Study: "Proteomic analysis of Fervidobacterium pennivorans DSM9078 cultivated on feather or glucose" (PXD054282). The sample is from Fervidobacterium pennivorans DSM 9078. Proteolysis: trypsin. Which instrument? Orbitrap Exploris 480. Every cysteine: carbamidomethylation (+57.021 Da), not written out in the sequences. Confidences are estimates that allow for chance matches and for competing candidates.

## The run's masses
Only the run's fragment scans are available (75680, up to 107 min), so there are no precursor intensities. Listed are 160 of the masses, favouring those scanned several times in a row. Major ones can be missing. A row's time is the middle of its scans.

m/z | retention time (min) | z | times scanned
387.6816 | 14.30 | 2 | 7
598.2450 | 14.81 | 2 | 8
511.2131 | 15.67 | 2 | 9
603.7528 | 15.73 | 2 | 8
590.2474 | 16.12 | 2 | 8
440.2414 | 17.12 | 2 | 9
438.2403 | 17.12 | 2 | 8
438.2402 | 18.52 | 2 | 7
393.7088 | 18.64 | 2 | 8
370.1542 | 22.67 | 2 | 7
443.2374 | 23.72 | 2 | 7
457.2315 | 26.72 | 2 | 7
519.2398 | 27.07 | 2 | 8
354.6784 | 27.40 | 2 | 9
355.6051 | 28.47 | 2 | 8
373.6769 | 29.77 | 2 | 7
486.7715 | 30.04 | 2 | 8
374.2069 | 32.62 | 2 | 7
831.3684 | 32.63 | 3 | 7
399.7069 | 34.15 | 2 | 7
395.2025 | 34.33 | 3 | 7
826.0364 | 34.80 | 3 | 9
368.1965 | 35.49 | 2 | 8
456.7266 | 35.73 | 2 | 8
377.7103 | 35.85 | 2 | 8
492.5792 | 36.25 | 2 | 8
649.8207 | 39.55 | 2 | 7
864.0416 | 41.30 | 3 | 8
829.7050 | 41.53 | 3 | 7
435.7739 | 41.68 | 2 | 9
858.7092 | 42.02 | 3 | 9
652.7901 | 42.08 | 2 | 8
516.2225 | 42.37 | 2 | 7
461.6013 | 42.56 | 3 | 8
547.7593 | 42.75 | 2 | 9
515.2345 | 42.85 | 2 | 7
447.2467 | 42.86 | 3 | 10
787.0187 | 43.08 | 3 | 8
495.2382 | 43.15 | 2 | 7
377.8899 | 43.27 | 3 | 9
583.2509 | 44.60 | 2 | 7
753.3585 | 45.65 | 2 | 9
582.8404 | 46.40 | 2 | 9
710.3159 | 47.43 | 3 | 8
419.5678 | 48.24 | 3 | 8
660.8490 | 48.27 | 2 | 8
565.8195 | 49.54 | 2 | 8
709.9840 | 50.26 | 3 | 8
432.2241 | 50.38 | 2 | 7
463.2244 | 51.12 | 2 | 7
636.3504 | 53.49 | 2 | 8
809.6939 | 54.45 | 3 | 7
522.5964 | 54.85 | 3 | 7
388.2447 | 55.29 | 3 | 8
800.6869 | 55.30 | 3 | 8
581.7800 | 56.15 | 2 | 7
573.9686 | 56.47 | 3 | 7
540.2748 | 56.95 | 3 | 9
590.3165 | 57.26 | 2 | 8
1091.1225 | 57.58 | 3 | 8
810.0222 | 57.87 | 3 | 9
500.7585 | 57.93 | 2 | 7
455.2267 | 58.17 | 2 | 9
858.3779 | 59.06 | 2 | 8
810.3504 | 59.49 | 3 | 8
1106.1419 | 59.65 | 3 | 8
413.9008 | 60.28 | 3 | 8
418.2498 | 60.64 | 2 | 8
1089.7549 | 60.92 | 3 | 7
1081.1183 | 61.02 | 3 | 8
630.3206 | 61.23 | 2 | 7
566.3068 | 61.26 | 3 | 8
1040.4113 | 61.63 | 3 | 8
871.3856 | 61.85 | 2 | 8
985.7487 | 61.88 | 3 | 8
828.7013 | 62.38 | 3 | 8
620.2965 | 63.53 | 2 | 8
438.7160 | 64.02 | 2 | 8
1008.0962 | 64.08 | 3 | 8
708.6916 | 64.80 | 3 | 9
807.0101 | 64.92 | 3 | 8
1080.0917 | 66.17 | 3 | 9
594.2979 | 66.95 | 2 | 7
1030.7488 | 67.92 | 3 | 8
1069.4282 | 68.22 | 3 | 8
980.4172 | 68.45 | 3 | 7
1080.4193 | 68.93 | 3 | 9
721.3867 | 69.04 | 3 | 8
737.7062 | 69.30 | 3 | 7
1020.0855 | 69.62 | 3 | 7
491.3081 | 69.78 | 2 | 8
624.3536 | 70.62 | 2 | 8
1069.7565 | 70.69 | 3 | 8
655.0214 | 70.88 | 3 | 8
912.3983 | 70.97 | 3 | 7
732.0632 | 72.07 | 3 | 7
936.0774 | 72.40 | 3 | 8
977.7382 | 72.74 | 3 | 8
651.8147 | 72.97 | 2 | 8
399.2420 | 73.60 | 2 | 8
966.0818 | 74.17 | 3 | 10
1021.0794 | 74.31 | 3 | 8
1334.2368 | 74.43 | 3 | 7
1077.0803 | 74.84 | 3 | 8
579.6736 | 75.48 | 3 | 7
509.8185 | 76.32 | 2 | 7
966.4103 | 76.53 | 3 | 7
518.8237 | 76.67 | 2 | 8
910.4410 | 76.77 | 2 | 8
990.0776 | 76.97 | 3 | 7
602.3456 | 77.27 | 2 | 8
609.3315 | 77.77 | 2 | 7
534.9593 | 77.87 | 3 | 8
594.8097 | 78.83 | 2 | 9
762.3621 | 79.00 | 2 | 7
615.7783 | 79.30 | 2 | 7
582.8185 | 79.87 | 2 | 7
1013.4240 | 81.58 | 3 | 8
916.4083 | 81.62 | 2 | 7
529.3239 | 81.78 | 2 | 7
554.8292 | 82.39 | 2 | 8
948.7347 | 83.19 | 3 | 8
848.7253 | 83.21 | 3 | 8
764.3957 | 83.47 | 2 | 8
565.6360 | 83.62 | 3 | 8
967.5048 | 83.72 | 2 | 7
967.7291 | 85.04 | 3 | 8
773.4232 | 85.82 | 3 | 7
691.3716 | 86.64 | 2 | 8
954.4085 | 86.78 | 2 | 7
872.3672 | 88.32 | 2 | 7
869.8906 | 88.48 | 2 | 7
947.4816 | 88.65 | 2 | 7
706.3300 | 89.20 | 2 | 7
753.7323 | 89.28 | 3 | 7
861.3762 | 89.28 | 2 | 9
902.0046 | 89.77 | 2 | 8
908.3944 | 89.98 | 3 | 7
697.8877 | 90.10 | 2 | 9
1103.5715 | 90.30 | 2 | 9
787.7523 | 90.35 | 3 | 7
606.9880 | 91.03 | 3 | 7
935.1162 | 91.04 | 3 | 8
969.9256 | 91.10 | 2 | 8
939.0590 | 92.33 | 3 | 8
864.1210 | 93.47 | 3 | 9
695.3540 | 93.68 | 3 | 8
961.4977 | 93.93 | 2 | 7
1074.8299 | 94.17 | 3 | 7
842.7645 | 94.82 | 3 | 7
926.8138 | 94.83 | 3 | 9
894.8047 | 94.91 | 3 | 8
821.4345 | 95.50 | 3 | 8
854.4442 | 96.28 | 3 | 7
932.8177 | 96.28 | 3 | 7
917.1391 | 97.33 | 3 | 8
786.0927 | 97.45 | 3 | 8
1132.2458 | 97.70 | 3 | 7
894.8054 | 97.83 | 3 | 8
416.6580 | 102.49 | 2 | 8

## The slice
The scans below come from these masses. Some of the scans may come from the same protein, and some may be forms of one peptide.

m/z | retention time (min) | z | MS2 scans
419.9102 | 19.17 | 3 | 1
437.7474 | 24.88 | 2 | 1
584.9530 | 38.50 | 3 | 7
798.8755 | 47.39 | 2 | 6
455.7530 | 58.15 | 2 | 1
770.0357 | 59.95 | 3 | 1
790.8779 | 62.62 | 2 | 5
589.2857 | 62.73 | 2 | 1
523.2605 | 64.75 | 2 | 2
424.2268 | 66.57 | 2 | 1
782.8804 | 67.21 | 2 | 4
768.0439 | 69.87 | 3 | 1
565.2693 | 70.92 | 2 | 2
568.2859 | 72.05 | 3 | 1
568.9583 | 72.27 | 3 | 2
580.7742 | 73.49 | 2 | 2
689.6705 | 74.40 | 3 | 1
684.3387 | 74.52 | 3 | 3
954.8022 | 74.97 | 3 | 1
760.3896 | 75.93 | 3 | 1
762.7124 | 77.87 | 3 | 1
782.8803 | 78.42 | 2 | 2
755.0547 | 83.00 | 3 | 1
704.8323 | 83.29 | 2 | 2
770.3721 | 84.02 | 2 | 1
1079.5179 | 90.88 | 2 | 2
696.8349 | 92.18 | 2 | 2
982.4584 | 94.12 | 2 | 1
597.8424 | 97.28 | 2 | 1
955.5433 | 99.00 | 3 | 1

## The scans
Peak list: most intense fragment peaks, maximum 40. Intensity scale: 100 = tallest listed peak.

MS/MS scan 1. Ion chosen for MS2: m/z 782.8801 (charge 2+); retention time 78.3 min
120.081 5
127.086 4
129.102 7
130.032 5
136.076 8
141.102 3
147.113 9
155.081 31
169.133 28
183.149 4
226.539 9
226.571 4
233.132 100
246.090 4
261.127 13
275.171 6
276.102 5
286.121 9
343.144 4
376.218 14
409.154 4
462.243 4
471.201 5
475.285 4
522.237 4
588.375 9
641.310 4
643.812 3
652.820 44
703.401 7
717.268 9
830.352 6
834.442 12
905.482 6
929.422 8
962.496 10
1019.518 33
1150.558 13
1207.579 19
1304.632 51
Best match: M(ox)IPGMGGAMDLVTGAK
Probability correct: 99%
Lower-ranked matches: n/a
Identified fragments: 147.113 [y(1)] | 275.171 [y(3)] | 376.218 [y(4)] | 475.285 [y(5)] | 588.375 [y(6)] | 703.401 [y(7)] | 834.442 [y(8)] | 905.482 [y(9)] | 962.496 [y(10)] | 1019.518 [y(11)] | 1150.558 [y(12)] | 1207.579 [y(13)] | 1304.632 [y(14)] | 652.820 [y(14)++] | 261.127 [b(2)] | 129.102 [y(1)-H2O] | 643.812 [y(14)-H2O++] | 233.132 [a(2)] | 127.086 [int. PG-CO] | 155.081 [int. PG] | 246.090 [int. GMG] | 286.121 [int. PGM] | 343.144 [int. PGMG] | 471.201 [int. PGMGGA]

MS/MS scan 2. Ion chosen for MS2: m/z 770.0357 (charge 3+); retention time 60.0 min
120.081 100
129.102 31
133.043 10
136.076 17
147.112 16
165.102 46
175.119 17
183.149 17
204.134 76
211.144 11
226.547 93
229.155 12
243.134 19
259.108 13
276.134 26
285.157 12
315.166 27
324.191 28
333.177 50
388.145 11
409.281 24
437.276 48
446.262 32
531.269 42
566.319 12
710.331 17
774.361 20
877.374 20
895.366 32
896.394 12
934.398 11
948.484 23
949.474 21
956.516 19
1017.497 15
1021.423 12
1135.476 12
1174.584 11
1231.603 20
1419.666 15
Best match: FQSENGIIGMGPEPEKGFENK
Probability correct: 90%
Lower-ranked matches: n/a
Identified fragments: 147.112 [y(1)] | 948.484 [y(8)] | 1174.584 [y(10)] | 1231.603 [y(11)] | 1419.666 [y(13)] | 710.331 [y(13)++] | 276.134 [b(2)] | 129.102 [y(1)-H2O] | 259.108 [b(2)-NH3] | 285.157 [int. NGI] | 315.166 [int. EKG] | 120.081 [imm. F]

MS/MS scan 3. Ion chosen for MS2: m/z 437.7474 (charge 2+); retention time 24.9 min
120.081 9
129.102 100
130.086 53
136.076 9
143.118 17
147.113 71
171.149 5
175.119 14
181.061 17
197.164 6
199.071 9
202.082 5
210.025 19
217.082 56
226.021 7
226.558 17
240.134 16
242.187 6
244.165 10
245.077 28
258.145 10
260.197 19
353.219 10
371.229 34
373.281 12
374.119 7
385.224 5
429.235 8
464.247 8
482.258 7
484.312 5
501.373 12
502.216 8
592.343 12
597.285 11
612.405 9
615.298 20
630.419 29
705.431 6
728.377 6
Best match: DEKEIIK
Probability correct: 90%
Lower-ranked matches: n/a
Identified fragments: 147.113 [y(1)] | 260.197 [y(2)] | 373.281 [y(3)] | 630.419 [y(5)] | 245.077 [b(2)] | 502.216 [b(4)] | 615.298 [b(5)] | 728.377 [b(6)] | 129.102 [y(1)-H2O] | 130.086 [y(1)-NH3] | 242.187 [y(2)-H2O] | 484.312 [y(4)-H2O] | 612.405 [y(5)-H2O] | 371.229 [y(6)-H2O++] | 597.285 [b(5)-H2O] | 217.082 [a(2)] | 429.235 [parent-NH3++] | 240.134 [int. EK-H2O] | 258.145 [int. EK]

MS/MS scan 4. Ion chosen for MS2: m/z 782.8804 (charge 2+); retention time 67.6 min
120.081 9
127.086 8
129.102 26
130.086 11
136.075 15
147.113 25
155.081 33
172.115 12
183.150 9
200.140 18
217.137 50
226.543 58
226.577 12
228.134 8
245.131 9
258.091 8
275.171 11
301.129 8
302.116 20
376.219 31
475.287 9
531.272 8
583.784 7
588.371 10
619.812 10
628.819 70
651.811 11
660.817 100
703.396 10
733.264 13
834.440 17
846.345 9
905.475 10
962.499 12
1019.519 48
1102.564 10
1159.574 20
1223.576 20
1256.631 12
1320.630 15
The same precursor as scan 1, but 11 min earlier. A modification may sit on another residue here, which would move the fragments between the two sites. The peaks in common include that scan's y(4), y(5), y(6), y(7), y(8), y(9), y(10) and y(11).
Best match: MIPGM(ox)GGAMDLVTGAK
Probability correct: 99%
Lower-ranked matches: n/a
Identified fragments: 147.113 [y(1)] | 275.171 [y(3)] | 376.219 [y(4)] | 475.287 [y(5)] | 588.371 [y(6)] | 703.396 [y(7)] | 834.440 [y(8)] | 905.475 [y(9)] | 962.499 [y(10)] | 1019.519 [y(11)] | 583.784 [y(12)++] | 1223.576 [y(13)] | 1320.630 [y(14)] | 660.817 [y(14)++] | 245.131 [b(2)] | 129.102 [y(1)-H2O] | 130.086 [y(1)-NH3] | 200.140 [y(2)-H2O] | 1159.574 [y(13)-CH4SO] | 1256.631 [y(14)-CH4SO] | 628.819 [y(14)-CH4SO++] | 651.811 [y(14)-H2O++] | 217.137 [a(2)] | 127.086 [int. PG-CO] | 155.081 [int. PG] | 302.116 [int. PGM(ox)]

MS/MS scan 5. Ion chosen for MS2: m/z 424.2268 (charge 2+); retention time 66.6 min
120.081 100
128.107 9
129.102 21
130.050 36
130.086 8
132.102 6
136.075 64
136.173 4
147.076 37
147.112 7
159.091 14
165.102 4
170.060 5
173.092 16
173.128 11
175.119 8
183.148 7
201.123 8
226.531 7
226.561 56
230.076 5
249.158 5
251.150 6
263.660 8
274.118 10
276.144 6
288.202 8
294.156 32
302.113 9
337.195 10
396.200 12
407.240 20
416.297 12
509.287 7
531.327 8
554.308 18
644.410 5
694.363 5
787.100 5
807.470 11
Best match: GVHIFFQ
Probability correct: 90%
Lower-ranked matches: n/a
Identified fragments: 147.076 [y(1)] | 294.156 [b(3)] | 407.240 [b(4)] | 554.308 [b(5)] | 130.050 [y(1)-NH3] | 276.144 [b(3)-H2O] | 129.102 [a(2)] | 251.150 [int. HI] | 120.081 [imm. F]

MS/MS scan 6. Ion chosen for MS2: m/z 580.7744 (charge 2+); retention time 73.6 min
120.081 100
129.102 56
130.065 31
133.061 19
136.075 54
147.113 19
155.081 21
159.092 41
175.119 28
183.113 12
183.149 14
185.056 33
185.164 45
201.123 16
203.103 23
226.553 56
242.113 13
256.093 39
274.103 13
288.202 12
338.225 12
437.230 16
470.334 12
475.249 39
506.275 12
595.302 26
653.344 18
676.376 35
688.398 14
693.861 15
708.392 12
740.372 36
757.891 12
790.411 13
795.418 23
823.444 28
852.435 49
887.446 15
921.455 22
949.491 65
Best match: DSAFSFAM(ox)IR
Probability correct: 99%
Lower-ranked matches: n/a
Identified fragments: 175.119 [y(1)] | 288.202 [y(2)] | 506.275 [y(4)] | 653.344 [y(5)] | 740.372 [y(6)] | 887.446 [y(7)] | 274.103 [b(3)] | 676.376 [y(6)-CH4SO] | 823.444 [y(7)-CH4SO] | 185.056 [b(2)-H2O] | 256.093 [b(3)-H2O] | 120.081 [imm. F]

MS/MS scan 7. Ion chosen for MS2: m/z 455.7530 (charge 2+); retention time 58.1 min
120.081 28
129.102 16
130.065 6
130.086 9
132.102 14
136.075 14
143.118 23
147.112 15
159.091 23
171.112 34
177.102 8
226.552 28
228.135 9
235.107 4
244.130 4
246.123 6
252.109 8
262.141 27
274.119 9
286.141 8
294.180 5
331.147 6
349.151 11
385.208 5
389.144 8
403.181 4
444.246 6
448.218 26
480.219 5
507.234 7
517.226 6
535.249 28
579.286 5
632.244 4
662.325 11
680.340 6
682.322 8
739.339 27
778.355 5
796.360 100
Best match: GGHLDVTVL
Probability correct: 90%
Lower-ranked matches: n/a
Identified fragments: 132.102 [y(1)] | 252.109 [b(3)] | 480.219 [b(5)] | 579.286 [b(6)] | 680.340 [b(7)] | 662.325 [b(7)-H2O]

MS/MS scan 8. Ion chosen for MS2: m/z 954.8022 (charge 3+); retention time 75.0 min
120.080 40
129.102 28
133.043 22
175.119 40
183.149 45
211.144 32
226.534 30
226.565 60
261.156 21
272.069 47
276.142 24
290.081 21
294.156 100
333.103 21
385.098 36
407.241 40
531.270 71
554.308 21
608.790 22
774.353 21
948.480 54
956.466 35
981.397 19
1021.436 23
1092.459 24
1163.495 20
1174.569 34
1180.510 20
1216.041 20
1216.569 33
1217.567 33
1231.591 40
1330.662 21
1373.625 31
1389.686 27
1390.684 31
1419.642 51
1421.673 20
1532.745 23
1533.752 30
Best match: GVHIFFQSENGIIGMGPEPEKGFENK picked at isotope +1
Probability correct: 90%
Lower-ranked matches: n/a
Identified fragments: 261.156 [y(2)] | 948.480 [y(8)] | 1174.569 [y(10)] | 1231.591 [y(11)] | 1419.642 [y(13)] | 1532.745 [y(14)] | 294.156 [b(3)] | 407.241 [b(4)] | 554.308 [b(5)] | 1216.569 [b(11)] | 608.790 [b(11)++] | 276.142 [b(3)-H2O] | 129.102 [a(2)] | 120.080 [imm. F] | 1217.567 [b(11) 13C] | 1533.752 [y(14) 13C]

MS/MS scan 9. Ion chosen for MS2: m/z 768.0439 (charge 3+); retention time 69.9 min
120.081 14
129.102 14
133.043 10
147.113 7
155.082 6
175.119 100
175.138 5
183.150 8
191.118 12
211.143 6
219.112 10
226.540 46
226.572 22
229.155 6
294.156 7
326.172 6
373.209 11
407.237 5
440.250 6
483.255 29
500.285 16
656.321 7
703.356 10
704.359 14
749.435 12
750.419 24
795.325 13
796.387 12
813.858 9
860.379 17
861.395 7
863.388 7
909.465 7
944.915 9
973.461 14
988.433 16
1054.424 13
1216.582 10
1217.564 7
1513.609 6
Best match: GVHIFFQSENGIIGM(ox)GPEPEK
Probability correct: 90%
Lower-ranked matches: n/a
Identified fragments: 147.113 [y(1)] | 373.209 [y(3)] | 656.321 [y(6)] | 860.379 [y(8)] | 973.461 [y(9)] | 294.156 [b(3)] | 407.237 [b(4)] | 1216.582 [b(11)] | 796.387 [y(8)-CH4SO] | 909.465 [y(9)-CH4SO] | 129.102 [a(2)] | 120.081 [imm. F]

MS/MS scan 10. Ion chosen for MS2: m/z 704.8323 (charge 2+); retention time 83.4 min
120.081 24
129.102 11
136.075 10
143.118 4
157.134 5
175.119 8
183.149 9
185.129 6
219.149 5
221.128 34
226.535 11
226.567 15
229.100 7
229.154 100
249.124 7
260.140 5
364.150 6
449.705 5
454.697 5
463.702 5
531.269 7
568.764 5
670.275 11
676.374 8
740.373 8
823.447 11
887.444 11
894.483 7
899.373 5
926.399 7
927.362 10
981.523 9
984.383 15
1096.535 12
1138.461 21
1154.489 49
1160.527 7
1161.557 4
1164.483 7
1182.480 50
Relative to scan 6, the neutral mass is about 248.12 Da heavier. Recurring here: scan 6's y(1), y(6) and y(7).
Best match: TFDSAFSFAM(ox)IR
Probability correct: 75%
Lower-ranked matches: n/a
Identified fragments: 175.119 [y(1)] | 740.373 [y(6)] | 887.444 [y(7)] | 1160.527 [y(10)] | 249.124 [b(2)] | 364.150 [b(3)] | 676.374 [y(6)-CH4SO] | 823.447 [y(7)-CH4SO] | 894.483 [y(8)-CH4SO] | 1096.535 [y(10)-CH4SO] | 221.128 [a(2)] | 120.081 [imm. F]

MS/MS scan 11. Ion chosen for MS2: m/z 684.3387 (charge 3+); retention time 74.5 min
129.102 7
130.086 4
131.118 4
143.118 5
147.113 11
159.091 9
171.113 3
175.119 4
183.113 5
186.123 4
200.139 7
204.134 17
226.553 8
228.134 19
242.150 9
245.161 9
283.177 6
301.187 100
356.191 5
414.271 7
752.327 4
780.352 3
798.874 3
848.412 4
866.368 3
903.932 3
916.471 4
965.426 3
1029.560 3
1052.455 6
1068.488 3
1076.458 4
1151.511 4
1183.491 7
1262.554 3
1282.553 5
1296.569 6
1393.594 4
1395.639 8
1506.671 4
Best match: GGLQVDEEGHLANWMIPGK
Probability correct: 99%
Lower-ranked matches: n/a
Identified fragments: 147.113 [y(1)] | 204.134 [y(2)] | 301.187 [y(3)] | 414.271 [y(4)] | 916.471 [y(8)] | 1029.560 [y(9)] | 798.874 [y(14)++] | 848.412 [y(15)++] | 228.134 [b(3)] | 356.191 [b(4)] | 129.102 [y(1)-H2O] | 130.086 [y(1)-NH3] | 186.123 [y(2)-H2O] | 283.177 [y(3)-H2O] | 903.932 [y(16)-NH3++] | 200.139 [a(3)] | 143.118 [int. GL-CO] | 171.113 [int. GL] | 242.150 [int. LQ] | 159.091 [imm. W]

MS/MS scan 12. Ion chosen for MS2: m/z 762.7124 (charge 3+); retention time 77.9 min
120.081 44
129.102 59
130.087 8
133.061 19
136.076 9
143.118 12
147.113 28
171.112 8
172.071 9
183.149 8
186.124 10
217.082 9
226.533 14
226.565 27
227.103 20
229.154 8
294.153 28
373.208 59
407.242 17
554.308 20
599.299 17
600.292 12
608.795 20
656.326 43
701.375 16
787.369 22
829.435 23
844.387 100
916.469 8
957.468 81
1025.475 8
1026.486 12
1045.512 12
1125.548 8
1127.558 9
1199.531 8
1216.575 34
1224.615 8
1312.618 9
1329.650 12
Compared with scan 9, this peptide measures about 15.99 Da lighter. Recurring here: that scan's b(3), b(4), b(11), y(1), y(3) and y(6). Moved by the same mass: scan 9's y(8) to 844.387, y(9) to 957.468.
Best match: GVHIFFQSENGIIGMGPEPEK
Probability correct: 99%
Lower-ranked matches: n/a
Identified fragments: 147.113 [y(1)] | 373.208 [y(3)] | 599.299 [y(5)] | 656.326 [y(6)] | 787.369 [y(7)] | 844.387 [y(8)] | 957.468 [y(9)] | 294.153 [b(3)] | 407.242 [b(4)] | 554.308 [b(5)] | 701.375 [b(6)] | 829.435 [b(7)] | 916.469 [b(8)] | 1045.512 [b(9)] | 1216.575 [b(11)] | 608.795 [b(11)++] | 1329.650 [b(12)] | 130.087 [y(1)-NH3] | 1199.531 [b(11)-NH3] | 1312.618 [b(12)-NH3] | 129.102 [a(2)] | 143.118 [int. GI-CO] | 171.112 [int. GI] | 172.071 [int. NG] | 217.082 [int. SE] | 227.103 [int. PE] | 120.081 [imm. F]

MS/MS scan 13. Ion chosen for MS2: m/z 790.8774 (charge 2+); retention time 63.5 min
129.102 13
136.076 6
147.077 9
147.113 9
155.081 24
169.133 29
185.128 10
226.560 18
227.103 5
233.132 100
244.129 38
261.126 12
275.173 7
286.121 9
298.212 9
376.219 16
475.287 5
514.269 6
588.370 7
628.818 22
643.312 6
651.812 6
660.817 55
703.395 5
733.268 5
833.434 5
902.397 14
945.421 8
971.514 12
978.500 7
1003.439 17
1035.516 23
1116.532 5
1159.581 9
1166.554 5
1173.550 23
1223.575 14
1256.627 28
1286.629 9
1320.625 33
Against scan 4, the neutral mass is about 15.99 Da heavier. Recurring here: scan 4's y(3), y(4), y(5), y(6), y(7), y(13), y(14) and y(14)++. Moved by the same mass: that scan's b(2) to 261.126, y(10) to 978.500, y(11) to 1035.516.
Best match: M(ox)IPGMGGAM(ox)DLVTGAK
Probability correct: 99%
Lower-ranked matches: n/a
Identified fragments: 147.113 [y(1)] | 275.173 [y(3)] | 376.219 [y(4)] | 475.287 [y(5)] | 588.370 [y(6)] | 703.395 [y(7)] | 978.500 [y(10)] | 1035.516 [y(11)] | 1166.554 [y(12)] | 1223.575 [y(13)] | 1320.625 [y(14)] | 660.817 [y(14)++] | 261.126 [b(2)] | 129.102 [y(1)-H2O] | 971.514 [y(11)-CH4SO] | 1159.581 [y(13)-CH4SO] | 1256.627 [y(14)-CH4SO] | 628.818 [y(14)-CH4SO++] | 651.812 [y(14)-H2O++] | 233.132 [a(2)] | 155.081 [int. PG] | 286.121 [int. PGM]

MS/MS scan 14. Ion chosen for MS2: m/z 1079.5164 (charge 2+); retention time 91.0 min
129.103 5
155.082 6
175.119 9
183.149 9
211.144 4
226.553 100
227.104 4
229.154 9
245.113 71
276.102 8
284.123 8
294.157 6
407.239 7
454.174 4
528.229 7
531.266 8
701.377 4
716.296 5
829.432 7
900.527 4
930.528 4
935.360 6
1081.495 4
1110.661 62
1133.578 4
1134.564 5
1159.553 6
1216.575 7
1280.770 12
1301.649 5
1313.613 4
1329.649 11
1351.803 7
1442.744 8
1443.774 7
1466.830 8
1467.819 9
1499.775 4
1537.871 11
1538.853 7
Compared with scan 12, the neutral mass is about 128.10 Da lighter. Shared peaks include that scan's b(3), b(4), b(6), b(7), b(11) and b(12). Moved by the same mass: scan 12's y(3) to 245.113 (y(2) here), y(6) to 528.229 (y(5) here), y(8) to 716.296 (y(7) here).
Best match: GVHIFFQSENGIIGMGPEPE
Probability correct: 99%
Lower-ranked matches: n/a
Identified fragments: 245.113 [y(2)] | 528.229 [y(5)] | 716.296 [y(7)] | 294.157 [b(3)] | 407.239 [b(4)] | 701.377 [b(6)] | 829.432 [b(7)] | 1159.553 [b(10)] | 1216.575 [b(11)] | 1329.649 [b(12)] | 1442.744 [b(13)] | 1499.775 [b(14)] | 227.104 [y(2)-H2O] | 129.103 [a(2)] | 284.123 [int. GPE]

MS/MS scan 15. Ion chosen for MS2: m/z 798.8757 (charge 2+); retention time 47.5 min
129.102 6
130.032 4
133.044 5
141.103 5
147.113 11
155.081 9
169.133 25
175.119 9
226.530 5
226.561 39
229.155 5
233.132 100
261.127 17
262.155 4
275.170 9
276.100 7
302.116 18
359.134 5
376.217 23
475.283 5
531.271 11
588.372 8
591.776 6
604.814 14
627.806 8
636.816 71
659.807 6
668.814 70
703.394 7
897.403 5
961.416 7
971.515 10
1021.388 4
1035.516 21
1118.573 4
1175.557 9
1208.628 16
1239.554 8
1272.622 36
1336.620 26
Relative to scan 13, this peptide measures about 16.00 Da heavier. Shared peaks include scan 13's b(2), y(1), y(3), y(4), y(5), y(6) and y(7). Shifted by that mass, divided by the ion's charge: that scan's y(13) to 1239.554, y(14) to 1336.620, y(14)++ to 668.814.
Best match: M(ox)IPGM(diox)GGAMDLVTGAK
Probability correct: 60%
Lower-ranked matches: M(ox)IPGMGGAM(diox)DLVTGAK, probability 30%
Too few site-determining ions to place the modification firmly.
Identified fragments (top candidate): 147.113 [y(1)] | 275.170 [y(3)] | 376.217 [y(4)] | 475.283 [y(5)] | 588.372 [y(6)] | 703.394 [y(7)] | 591.776 [y(12)++] | 1239.554 [y(13)] | 1336.620 [y(14)] | 668.814 [y(14)++] | 261.127 [b(2)] | 129.102 [y(1)-H2O] | 659.807 [y(14)-H2O++] | 233.132 [a(2)] | 155.081 [int. PG]

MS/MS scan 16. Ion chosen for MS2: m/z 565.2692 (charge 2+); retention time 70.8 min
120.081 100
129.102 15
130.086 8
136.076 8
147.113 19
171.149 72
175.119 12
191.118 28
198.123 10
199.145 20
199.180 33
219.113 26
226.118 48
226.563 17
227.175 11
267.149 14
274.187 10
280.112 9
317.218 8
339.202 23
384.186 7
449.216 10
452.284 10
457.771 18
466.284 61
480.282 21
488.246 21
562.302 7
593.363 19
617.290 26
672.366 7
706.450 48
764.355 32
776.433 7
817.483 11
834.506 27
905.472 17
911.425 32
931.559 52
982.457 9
Best match: FAFFESPER
Probability correct: 99%
Lower-ranked matches: n/a
Identified fragments: 175.119 [y(1)] | 488.246 [y(4)] | 617.290 [y(5)] | 764.355 [y(6)] | 911.425 [y(7)] | 982.457 [y(8)] | 219.113 [b(2)] | 384.186 [y(3)-NH3] | 191.118 [a(2)] | 120.081 [imm. F]
Probable second peptide in the scan: VVPQIIYGLK/2 at m/z 565.35, with 147.113 [y(1)] | 199.145 [b(2)] | 317.218 [y(3)] | 480.282 [y(4)] | 593.363 [y(5)] | 706.450 [y(6)] | 834.506 [y(7)] | 931.559 [y(8)]

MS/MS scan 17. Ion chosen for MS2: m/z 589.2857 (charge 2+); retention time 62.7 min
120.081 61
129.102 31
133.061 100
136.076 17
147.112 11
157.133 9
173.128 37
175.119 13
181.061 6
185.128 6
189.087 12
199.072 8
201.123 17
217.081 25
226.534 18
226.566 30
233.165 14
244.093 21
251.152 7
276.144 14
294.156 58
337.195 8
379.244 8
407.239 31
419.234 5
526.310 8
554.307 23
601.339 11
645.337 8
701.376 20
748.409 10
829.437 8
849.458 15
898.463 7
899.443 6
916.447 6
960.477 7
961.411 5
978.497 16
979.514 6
Compared with scan 5, the neutral mass is about 330.12 Da heavier. Shared peaks include scan 5's b(3), b(4) and b(5).
Best match: GVHIFFQSEN
Probability correct: 99%
Lower-ranked matches: n/a
Identified fragments: 133.061 [y(1)] | 294.156 [b(3)] | 407.239 [b(4)] | 554.307 [b(5)] | 701.376 [b(6)] | 829.437 [b(7)] | 244.093 [y(2)-H2O] | 276.144 [b(3)-H2O] | 898.463 [b(8)-H2O] | 899.443 [b(8)-NH3] | 129.102 [a(2)] | 379.244 [a(4)] | 526.310 [a(5)] | 189.087 [int. SE-CO] | 199.072 [int. SE-H2O] | 217.081 [int. SE] | 251.152 [int. HI] | 120.081 [imm. F]

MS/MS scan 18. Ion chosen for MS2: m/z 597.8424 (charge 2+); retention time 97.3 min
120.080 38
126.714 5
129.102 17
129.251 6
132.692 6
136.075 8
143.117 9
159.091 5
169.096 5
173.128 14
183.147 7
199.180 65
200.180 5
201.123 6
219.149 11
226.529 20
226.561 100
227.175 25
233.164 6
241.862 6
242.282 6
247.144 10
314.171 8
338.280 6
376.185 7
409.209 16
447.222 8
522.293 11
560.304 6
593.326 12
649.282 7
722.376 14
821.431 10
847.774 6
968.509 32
Best match: IIFVEALFDK
Probability correct: 99%
Lower-ranked matches: n/a
Identified fragments: 409.209 [y(3)] | 522.293 [y(4)] | 593.326 [y(5)] | 722.376 [y(6)] | 821.431 [y(7)] | 968.509 [y(8)] | 227.175 [b(2)] | 129.102 [y(1)-H2O] | 199.180 [a(2)] | 219.149 [int. FV-CO] | 247.144 [int. FV] | 314.171 [int. EAL] | 376.185 [int. FVE] | 447.222 [int. FVEA] | 120.080 [imm. F]

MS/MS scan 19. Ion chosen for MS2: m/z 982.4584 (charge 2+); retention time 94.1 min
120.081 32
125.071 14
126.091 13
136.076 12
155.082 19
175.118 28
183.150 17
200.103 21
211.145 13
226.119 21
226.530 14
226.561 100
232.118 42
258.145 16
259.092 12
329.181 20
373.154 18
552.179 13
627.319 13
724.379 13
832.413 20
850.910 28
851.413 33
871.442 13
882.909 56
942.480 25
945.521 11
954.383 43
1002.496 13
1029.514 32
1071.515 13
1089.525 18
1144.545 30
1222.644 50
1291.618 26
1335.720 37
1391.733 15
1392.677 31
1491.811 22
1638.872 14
Best match: AQPGAM(ox)TFDSAFSFAMIR
Probability correct: 90%
Lower-ranked matches: AQP(ox)GAMTFDSAFSFAMIR, probability 5%
Too few site-determining ions to place the modification firmly.
Identified fragments (top candidate): 175.118 [y(1)] | 724.379 [y(6)] | 871.442 [y(7)] | 942.480 [y(8)] | 1029.514 [y(9)] | 1144.545 [y(10)] | 1291.618 [y(11)] | 1392.677 [y(12)] | 882.909 [y(16)++] | 200.103 [b(2)] | 850.910 [y(16)-CH4SO++] | 226.119 [int. PGA] | 373.154 [int. PGAM(ox)] | 120.081 [imm. F] | 851.413 [y(16)-CH4SO++ 13C]

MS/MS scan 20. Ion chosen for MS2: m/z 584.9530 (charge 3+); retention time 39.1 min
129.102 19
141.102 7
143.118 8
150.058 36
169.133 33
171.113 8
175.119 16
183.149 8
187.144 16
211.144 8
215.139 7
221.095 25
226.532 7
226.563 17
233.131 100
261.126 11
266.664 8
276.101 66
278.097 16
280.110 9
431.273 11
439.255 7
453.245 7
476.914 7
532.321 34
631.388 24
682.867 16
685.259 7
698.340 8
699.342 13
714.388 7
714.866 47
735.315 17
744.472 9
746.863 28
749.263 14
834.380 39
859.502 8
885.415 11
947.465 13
Best match: M(ox)IPGMGGAM(diox)DLVTGAKR
Probability correct: 50%
Lower-ranked matches: M(ox)IPGM(diox)GGAMDLVTGAKR, probability 40%
Too few site-determining ions to place the modification firmly.
Identified fragments (top candidate): 175.119 [y(1)] | 431.273 [y(4)] | 532.321 [y(5)] | 266.664 [y(5)++] | 631.388 [y(6)] | 744.472 [y(7)] | 859.502 [y(8)] | 698.340 [y(14)++] | 746.863 [y(15)++] | 261.126 [b(2)] | 233.131 [a(2)]

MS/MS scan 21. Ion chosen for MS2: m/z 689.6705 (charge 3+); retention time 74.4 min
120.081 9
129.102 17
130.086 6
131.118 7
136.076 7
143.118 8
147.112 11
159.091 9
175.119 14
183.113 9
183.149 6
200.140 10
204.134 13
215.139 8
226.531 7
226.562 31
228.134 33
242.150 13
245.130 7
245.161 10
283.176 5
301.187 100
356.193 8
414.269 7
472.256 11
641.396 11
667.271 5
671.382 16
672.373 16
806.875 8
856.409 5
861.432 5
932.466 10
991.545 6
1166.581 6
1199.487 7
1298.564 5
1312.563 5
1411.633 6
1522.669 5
Relative to scan 11, the neutral mass is about 16.00 Da heavier. Shared peaks include that scan's b(3), b(4), y(1), y(2), y(3) and y(4). Moved by the same mass, divided by the ion's charge: that scan's y(8) to 932.466, y(14)++ to 806.875, y(15)++ to 856.409.
Best match: GGLQVDEEGHLANWM(ox)IPGK
Probability correct: 70%
Lower-ranked matches: GGLQVDEEGHLANW(ox)MIPGK, probability 25%
Too few site-determining ions to place the modification firmly.
Identified fragments (top candidate): 147.112 [y(1)] | 204.134 [y(2)] | 301.187 [y(3)] | 414.269 [y(4)] | 861.432 [y(7)] | 932.466 [y(8)] | 806.875 [y(14)++] | 856.409 [y(15)++] | 228.134 [b(3)] | 356.193 [b(4)] | 129.102 [y(1)-H2O] | 130.086 [y(1)-NH3] | 283.176 [y(3)-H2O] | 200.140 [a(3)] | 242.150 [int. LQ] | 159.091 [imm. W]

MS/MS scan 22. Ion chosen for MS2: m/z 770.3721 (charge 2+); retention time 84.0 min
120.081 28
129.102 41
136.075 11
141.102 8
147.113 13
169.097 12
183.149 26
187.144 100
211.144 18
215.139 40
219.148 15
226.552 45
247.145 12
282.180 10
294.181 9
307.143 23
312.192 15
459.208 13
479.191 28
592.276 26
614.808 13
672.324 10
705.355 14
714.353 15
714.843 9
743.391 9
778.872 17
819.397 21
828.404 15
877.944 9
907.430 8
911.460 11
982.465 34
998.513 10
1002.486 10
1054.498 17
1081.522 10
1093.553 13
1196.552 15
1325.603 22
Best match: TLEDVYNILGDCK
Probability correct: 99%
Lower-ranked matches: n/a
Identified fragments: 147.113 [y(1)] | 307.143 [y(2)] | 479.191 [y(4)] | 592.276 [y(5)] | 705.355 [y(6)] | 819.397 [y(7)] | 982.465 [y(8)] | 1196.552 [y(10)] | 1325.603 [y(11)] | 215.139 [b(2)] | 459.208 [b(4)] | 129.102 [y(1)-H2O] | 187.144 [a(2)] | 136.075 [imm. Y]

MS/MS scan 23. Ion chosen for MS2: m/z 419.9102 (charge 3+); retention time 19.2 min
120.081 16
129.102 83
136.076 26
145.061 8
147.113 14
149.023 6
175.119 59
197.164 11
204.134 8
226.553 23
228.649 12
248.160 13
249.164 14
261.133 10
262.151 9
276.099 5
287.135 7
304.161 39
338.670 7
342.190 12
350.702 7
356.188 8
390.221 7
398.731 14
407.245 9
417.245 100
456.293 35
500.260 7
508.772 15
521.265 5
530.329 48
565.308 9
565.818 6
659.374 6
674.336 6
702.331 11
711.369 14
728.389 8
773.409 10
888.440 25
Best match: KIKDNELIER
Probability correct: 99%
Lower-ranked matches: n/a
Identified fragments: 175.119 [y(1)] | 304.161 [y(2)] | 417.245 [y(3)] | 530.329 [y(4)] | 659.374 [y(5)] | 773.409 [y(6)] | 888.440 [y(7)] | 508.772 [y(8)++] | 565.308 [y(9)++] | 728.389 [b(6)] | 287.135 [y(2)-NH3] | 500.260 [y(8)-NH3++] | 711.369 [b(6)-NH3] | 356.188 [b(6)-NH3++]

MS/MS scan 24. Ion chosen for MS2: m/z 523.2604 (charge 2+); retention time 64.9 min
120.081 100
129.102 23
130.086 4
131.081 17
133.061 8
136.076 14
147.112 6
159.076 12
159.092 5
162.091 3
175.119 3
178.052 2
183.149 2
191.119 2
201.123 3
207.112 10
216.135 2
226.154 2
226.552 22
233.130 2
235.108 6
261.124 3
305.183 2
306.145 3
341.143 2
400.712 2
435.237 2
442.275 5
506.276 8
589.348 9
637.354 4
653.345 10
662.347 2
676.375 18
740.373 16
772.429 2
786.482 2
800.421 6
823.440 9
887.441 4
Compared with scan 6, this peptide measures about 115.03 Da lighter. The peaks in common include scan 6's y(1), y(4), y(5), y(6) and y(7). Shifted by that mass: that scan's b(3) to 159.076 (b(2) here).
Best match: SAFSFAM(ox)IR
Probability correct: 99%
Lower-ranked matches: n/a
Identified fragments: 175.119 [y(1)] | 435.237 [y(3)] | 506.276 [y(4)] | 653.345 [y(5)] | 740.373 [y(6)] | 887.441 [y(7)] | 159.076 [b(2)] | 306.145 [b(3)] | 442.275 [y(4)-CH4SO] | 589.348 [y(5)-CH4SO] | 676.375 [y(6)-CH4SO] | 823.440 [y(7)-CH4SO] | 131.081 [a(2)] | 207.112 [int. FS-CO] | 235.108 [int. FS] | 120.081 [imm. F]

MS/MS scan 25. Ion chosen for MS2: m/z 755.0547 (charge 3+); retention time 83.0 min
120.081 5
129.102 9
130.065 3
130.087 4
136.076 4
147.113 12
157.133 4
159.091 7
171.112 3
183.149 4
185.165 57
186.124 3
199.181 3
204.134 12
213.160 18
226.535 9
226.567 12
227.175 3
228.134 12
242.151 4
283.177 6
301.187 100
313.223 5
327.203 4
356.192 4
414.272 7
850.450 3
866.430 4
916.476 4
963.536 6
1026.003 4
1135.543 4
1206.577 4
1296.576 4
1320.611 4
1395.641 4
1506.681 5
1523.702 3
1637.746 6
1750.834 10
Compared with scan 11, the neutral mass is about 212.15 Da heavier. Shared peaks include scan 11's y(1), y(2), y(3), y(4) and y(8).
Best match: VLGGLQVDEEGHLANWMIPGK
Probability correct: 90%
Lower-ranked matches: n/a
Identified fragments: 147.113 [y(1)] | 204.134 [y(2)] | 301.187 [y(3)] | 414.272 [y(4)] | 916.476 [y(8)] | 1026.003 [y(19)++] | 213.160 [b(2)] | 327.203 [b(4)] | 129.102 [y(1)-H2O] | 130.087 [y(1)-NH3] | 186.124 [y(2)-H2O] | 283.177 [y(3)-H2O] | 185.165 [a(2)] | 171.112 [int. LG] | 228.134 [int. QV] | 242.151 [int. LQ] | 356.192 [int. GGLQ] | 159.091 [imm. W]

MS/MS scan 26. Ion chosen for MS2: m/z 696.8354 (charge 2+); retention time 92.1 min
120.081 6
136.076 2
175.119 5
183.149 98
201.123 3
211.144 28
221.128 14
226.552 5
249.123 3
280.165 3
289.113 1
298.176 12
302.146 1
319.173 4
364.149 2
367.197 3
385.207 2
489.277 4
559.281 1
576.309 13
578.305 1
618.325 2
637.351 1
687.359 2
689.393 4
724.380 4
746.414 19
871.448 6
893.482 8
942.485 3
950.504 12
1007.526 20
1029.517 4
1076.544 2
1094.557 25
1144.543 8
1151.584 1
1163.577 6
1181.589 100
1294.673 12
Relative to scan 19, the neutral mass is about 571.25 Da lighter. Shared peaks include that scan's y(1), y(6), y(7), y(8), y(9) and y(10).
Best match: TFDSAFSFAMIR
Probability correct: 90%
Lower-ranked matches: n/a
Identified fragments: 175.119 [y(1)] | 637.351 [y(5)] | 724.380 [y(6)] | 871.448 [y(7)] | 942.485 [y(8)] | 1029.517 [y(9)] | 1144.543 [y(10)] | 249.123 [b(2)] | 364.149 [b(3)] | 221.128 [a(2)] | 120.081 [imm. F]

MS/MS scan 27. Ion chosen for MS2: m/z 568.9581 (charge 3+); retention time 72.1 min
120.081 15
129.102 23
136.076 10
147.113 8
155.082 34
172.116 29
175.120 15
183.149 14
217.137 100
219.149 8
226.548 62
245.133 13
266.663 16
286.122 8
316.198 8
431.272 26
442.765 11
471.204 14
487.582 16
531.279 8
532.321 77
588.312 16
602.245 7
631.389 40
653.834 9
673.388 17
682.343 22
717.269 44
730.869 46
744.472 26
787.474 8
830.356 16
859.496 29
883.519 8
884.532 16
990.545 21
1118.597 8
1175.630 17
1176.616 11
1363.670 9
Against scan 4, this peptide measures about 140.11 Da heavier. The peaks in common include scan 4's b(2). Moved by the same mass, divided by the ion's charge: scan 4's y(12)++ to 653.834 (y(13)++ here), y(13) to 1363.670 (y(14) here), y(14)++ to 730.869 (y(15)++ here).
Best match: MIPGMGGAMDLVTGAKR
Probability correct: 99%
Lower-ranked matches: n/a
Identified fragments: 175.120 [y(1)] | 431.272 [y(4)] | 532.321 [y(5)] | 266.663 [y(5)++] | 631.389 [y(6)] | 316.198 [y(6)++] | 744.472 [y(7)] | 859.496 [y(8)] | 990.545 [y(9)] | 1118.597 [y(11)] | 1175.630 [y(12)] | 588.312 [y(12)++] | 653.834 [y(13)++] | 1363.670 [y(14)] | 682.343 [y(14)++] | 730.869 [y(15)++] | 487.582 [y(15)+++] | 245.133 [b(2)] | 217.137 [a(2)] | 155.082 [int. PG] | 286.122 [int. PGM] | 471.204 [int. PGMGGA]

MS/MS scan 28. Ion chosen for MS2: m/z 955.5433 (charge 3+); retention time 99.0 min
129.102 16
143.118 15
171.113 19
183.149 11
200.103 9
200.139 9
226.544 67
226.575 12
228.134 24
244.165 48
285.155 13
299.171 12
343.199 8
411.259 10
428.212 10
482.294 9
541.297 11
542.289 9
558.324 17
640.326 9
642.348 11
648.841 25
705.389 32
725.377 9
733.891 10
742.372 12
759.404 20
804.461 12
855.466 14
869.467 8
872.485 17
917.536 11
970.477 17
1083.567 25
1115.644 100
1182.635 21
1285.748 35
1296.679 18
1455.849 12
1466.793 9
Best match: VAQELKEGDLVNLGIGLPTLVANYIPK
Probability correct: 99%
Lower-ranked matches: n/a
Identified fragments: 244.165 [y(2)] | 705.389 [y(6)] | 804.461 [y(7)] | 917.536 [y(8)] | 1115.644 [y(10)] | 558.324 [y(10)++] | 1285.748 [y(12)] | 1455.849 [y(14)] | 171.113 [b(2)] | 299.171 [b(3)] | 428.212 [b(4)] | 541.297 [b(5)] | 970.477 [b(9)] | 1083.567 [b(10)] | 542.289 [b(10)++] | 1182.635 [b(11)] | 1296.679 [b(12)] | 648.841 [b(12)++] | 1466.793 [b(14)] | 733.891 [b(14)++] | 129.102 [y(1)-H2O] | 640.326 [b(12)-NH3++] | 725.377 [b(14)-NH3++] | 143.118 [a(2)] | 200.103 [int. AQ] | 200.139 [int. NL-CO] | 228.134 [int. NL] | 285.155 [int. NLG] | 411.259 [int. PTLV] | 482.294 [int. PTLVA]

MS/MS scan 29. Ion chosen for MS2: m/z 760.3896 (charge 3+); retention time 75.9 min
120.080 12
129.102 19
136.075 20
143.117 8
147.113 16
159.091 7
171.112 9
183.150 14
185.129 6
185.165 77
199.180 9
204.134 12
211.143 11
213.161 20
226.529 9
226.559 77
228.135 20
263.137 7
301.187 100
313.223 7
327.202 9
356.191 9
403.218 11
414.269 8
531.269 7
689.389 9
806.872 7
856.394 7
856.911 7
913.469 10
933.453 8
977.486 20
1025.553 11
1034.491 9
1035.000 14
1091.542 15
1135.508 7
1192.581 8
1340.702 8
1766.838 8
Relative to scan 25, this peptide measures about 16.00 Da heavier. The peaks in common include that scan's b(2), b(4), y(1), y(2), y(3) and y(4).
Best match: VLGGLQVDEEGHLANWM(ox)IPGK
Probability correct: 70%
Lower-ranked matches: VLGGLQVDEEGHLANW(ox)MIPGK, probability 15%
Too few site-determining ions to place the modification firmly.
Identified fragments (top candidate): 147.113 [y(1)] | 204.134 [y(2)] | 301.187 [y(3)] | 414.269 [y(4)] | 806.872 [y(14)++] | 213.161 [b(2)] | 327.202 [b(4)] | 933.453 [b(17)++] | 129.102 [y(1)-H2O] | 185.165 [a(2)] | 143.117 [int. LG-CO] | 171.112 [int. LG] | 183.150 [int. IP-CO] | 185.129 [int. LA] | 211.143 [int. IP] | 228.135 [int. QV] | 356.191 [int. GGLQ] | 159.091 [imm. W]

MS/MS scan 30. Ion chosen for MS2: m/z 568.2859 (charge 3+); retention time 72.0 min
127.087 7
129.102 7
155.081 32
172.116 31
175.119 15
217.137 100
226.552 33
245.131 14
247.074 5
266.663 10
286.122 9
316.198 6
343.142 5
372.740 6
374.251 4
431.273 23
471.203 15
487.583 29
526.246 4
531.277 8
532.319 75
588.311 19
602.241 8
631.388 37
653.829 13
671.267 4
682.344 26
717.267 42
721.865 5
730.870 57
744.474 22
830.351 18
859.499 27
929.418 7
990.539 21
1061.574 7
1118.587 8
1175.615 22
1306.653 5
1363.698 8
Best match: no reliable match

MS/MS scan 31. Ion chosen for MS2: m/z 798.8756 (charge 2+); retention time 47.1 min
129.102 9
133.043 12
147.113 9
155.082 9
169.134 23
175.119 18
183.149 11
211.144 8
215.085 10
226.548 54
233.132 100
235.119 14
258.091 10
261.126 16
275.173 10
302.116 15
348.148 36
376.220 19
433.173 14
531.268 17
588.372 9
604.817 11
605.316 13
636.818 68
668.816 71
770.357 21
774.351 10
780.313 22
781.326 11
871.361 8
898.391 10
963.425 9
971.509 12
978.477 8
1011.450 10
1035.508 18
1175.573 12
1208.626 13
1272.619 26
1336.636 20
Best match: M(ox)IPGM(diox)GGAMDLVTGAK
Probability correct: 25%
Lower-ranked matches: M(ox)IPGMGGAM(diox)DLVTGAK, probability 15%
Too few site-determining ions to place the modification firmly.
Identified fragments (top candidate): 147.113 [y(1)] | 275.173 [y(3)] | 376.220 [y(4)] | 588.372 [y(6)] | 1336.636 [y(14)] | 668.816 [y(14)++] | 261.126 [b(2)] | 129.102 [y(1)-H2O] | 233.132 [a(2)]

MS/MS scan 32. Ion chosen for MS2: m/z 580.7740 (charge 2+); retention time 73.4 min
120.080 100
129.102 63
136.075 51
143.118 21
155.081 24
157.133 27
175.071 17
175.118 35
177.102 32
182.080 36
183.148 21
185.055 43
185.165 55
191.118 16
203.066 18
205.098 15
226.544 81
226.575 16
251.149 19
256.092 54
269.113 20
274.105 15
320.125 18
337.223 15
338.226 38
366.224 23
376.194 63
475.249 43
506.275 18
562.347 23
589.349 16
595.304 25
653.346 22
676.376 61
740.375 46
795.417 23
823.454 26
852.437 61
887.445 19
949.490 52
The same precursor as scan 6 and at about the same time. Recurring here: scan 6's b(3), y(1), y(4), y(5), y(6) and y(7).
Best match: DSAFSFAM(ox)IR
Probability correct: 99%
Lower-ranked matches: n/a
Identified fragments: 175.118 [y(1)] | 506.275 [y(4)] | 653.346 [y(5)] | 740.375 [y(6)] | 887.445 [y(7)] | 203.066 [b(2)] | 274.105 [b(3)] | 589.349 [y(5)-CH4SO] | 676.376 [y(6)-CH4SO] | 185.055 [b(2)-H2O] | 256.092 [b(3)-H2O] | 175.071 [a(2)] | 120.080 [imm. F]

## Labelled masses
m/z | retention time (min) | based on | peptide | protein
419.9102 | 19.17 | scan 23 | KIKDNELIER | rsmI
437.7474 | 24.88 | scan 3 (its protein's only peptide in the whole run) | DEKEIIK | Uncharacterized protein (A0A7V4KCG4) (rests on one peptide)
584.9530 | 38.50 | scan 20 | M(ox)IPGMGGAM(diox)DLVTGAKR (site uncertain) | 3-oxoacid CoA-transferase, B subunit (H9UAY2)
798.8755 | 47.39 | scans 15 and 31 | M(ox)IPGM(diox)GGAMDLVTGAK (site uncertain) | 3-oxoacid CoA-transferase, B subunit (H9UAY2)
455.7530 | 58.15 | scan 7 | GGHLDVTVL | 3-oxoacid CoA-transferase, B subunit (H9UAY2)
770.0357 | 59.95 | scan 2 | FQSENGIIGMGPEPEKGFENK | 3-oxoacid CoA-transferase, B subunit (H9UAY2)
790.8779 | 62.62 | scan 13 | M(ox)IPGMGGAM(ox)DLVTGAK | 3-oxoacid CoA-transferase, B subunit (H9UAY2)
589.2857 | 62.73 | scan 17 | GVHIFFQSEN | 3-oxoacid CoA-transferase, B subunit (H9UAY2)
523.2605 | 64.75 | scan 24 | SAFSFAM(ox)IR | 3-oxoacid CoA-transferase, B subunit (H9UAY2)
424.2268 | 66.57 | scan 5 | GVHIFFQ | 3-oxoacid CoA-transferase, B subunit (H9UAY2)
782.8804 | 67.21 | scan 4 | MIPGM(ox)GGAMDLVTGAK | 3-oxoacid CoA-transferase, B subunit (H9UAY2)
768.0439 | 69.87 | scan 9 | GVHIFFQSENGIIGM(ox)GPEPEK | 3-oxoacid CoA-transferase, B subunit (H9UAY2)
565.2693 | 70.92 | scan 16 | FAFFESPER | rsmI
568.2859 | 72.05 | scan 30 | unlabelled | -
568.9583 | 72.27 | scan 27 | MIPGMGGAMDLVTGAKR | 3-oxoacid CoA-transferase, B subunit (H9UAY2)
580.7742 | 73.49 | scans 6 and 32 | DSAFSFAM(ox)IR | 3-oxoacid CoA-transferase, B subunit (H9UAY2)
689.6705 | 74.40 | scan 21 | GGLQVDEEGHLANWM(ox)IPGK (site uncertain) | 3-oxoacid CoA-transferase, B subunit (H9UAY2)
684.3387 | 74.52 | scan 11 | GGLQVDEEGHLANWMIPGK | 3-oxoacid CoA-transferase, B subunit (H9UAY2)
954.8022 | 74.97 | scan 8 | GVHIFFQSENGIIGMGPEPEKGFENK picked at isotope +1 | 3-oxoacid CoA-transferase, B subunit (H9UAY2)
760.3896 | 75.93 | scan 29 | VLGGLQVDEEGHLANWM(ox)IPGK (site uncertain) | 3-oxoacid CoA-transferase, B subunit (H9UAY2)
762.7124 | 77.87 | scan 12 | GVHIFFQSENGIIGMGPEPEK | 3-oxoacid CoA-transferase, B subunit (H9UAY2)
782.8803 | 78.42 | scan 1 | M(ox)IPGMGGAMDLVTGAK | 3-oxoacid CoA-transferase, B subunit (H9UAY2)
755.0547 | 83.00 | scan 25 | VLGGLQVDEEGHLANWMIPGK | 3-oxoacid CoA-transferase, B subunit (H9UAY2)
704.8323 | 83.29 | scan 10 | TFDSAFSFAM(ox)IR (uncertain) | 3-oxoacid CoA-transferase, B subunit (H9UAY2), if the peptide is right
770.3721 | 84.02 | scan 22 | TLEDVYNILGDCK | rsmI
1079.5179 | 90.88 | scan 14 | GVHIFFQSENGIIGMGPEPE | 3-oxoacid CoA-transferase, B subunit (H9UAY2)
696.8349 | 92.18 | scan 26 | TFDSAFSFAMIR | 3-oxoacid CoA-transferase, B subunit (H9UAY2)
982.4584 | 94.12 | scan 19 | AQPGAM(ox)TFDSAFSFAMIR (site uncertain) | 3-oxoacid CoA-transferase, B subunit (H9UAY2)
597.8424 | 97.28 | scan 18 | IIFVEALFDK | Alpha/beta hydrolase (H9UCR6)
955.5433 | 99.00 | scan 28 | VAQELKEGDLVNLGIGLPTLVANYIPK | 3-oxoacid CoA-transferase, B subunit (H9UAY2)

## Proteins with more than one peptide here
- Scans 1, 2, 4, 5, 6, 7, 8, 9, 11, 12, 13, 14, 15, 17, 19, 20, 21, 24, 25, 26, 27, 28, 29 and 32: 16 peptides of 3-oxoacid CoA-transferase, B subunit (Ferpe_0537, H9UAY2). These scans cover residues 13-65 and 77-139 of its 216 residues. Scans 10 and 31 may belong here too.
- Scans 16, 22 and 23: 3 peptides of Ribosomal RNA small subunit methyltransferase I (rsmI, H9UE62). These scans cover residues 153-171 and 175-187 of its 245 residues.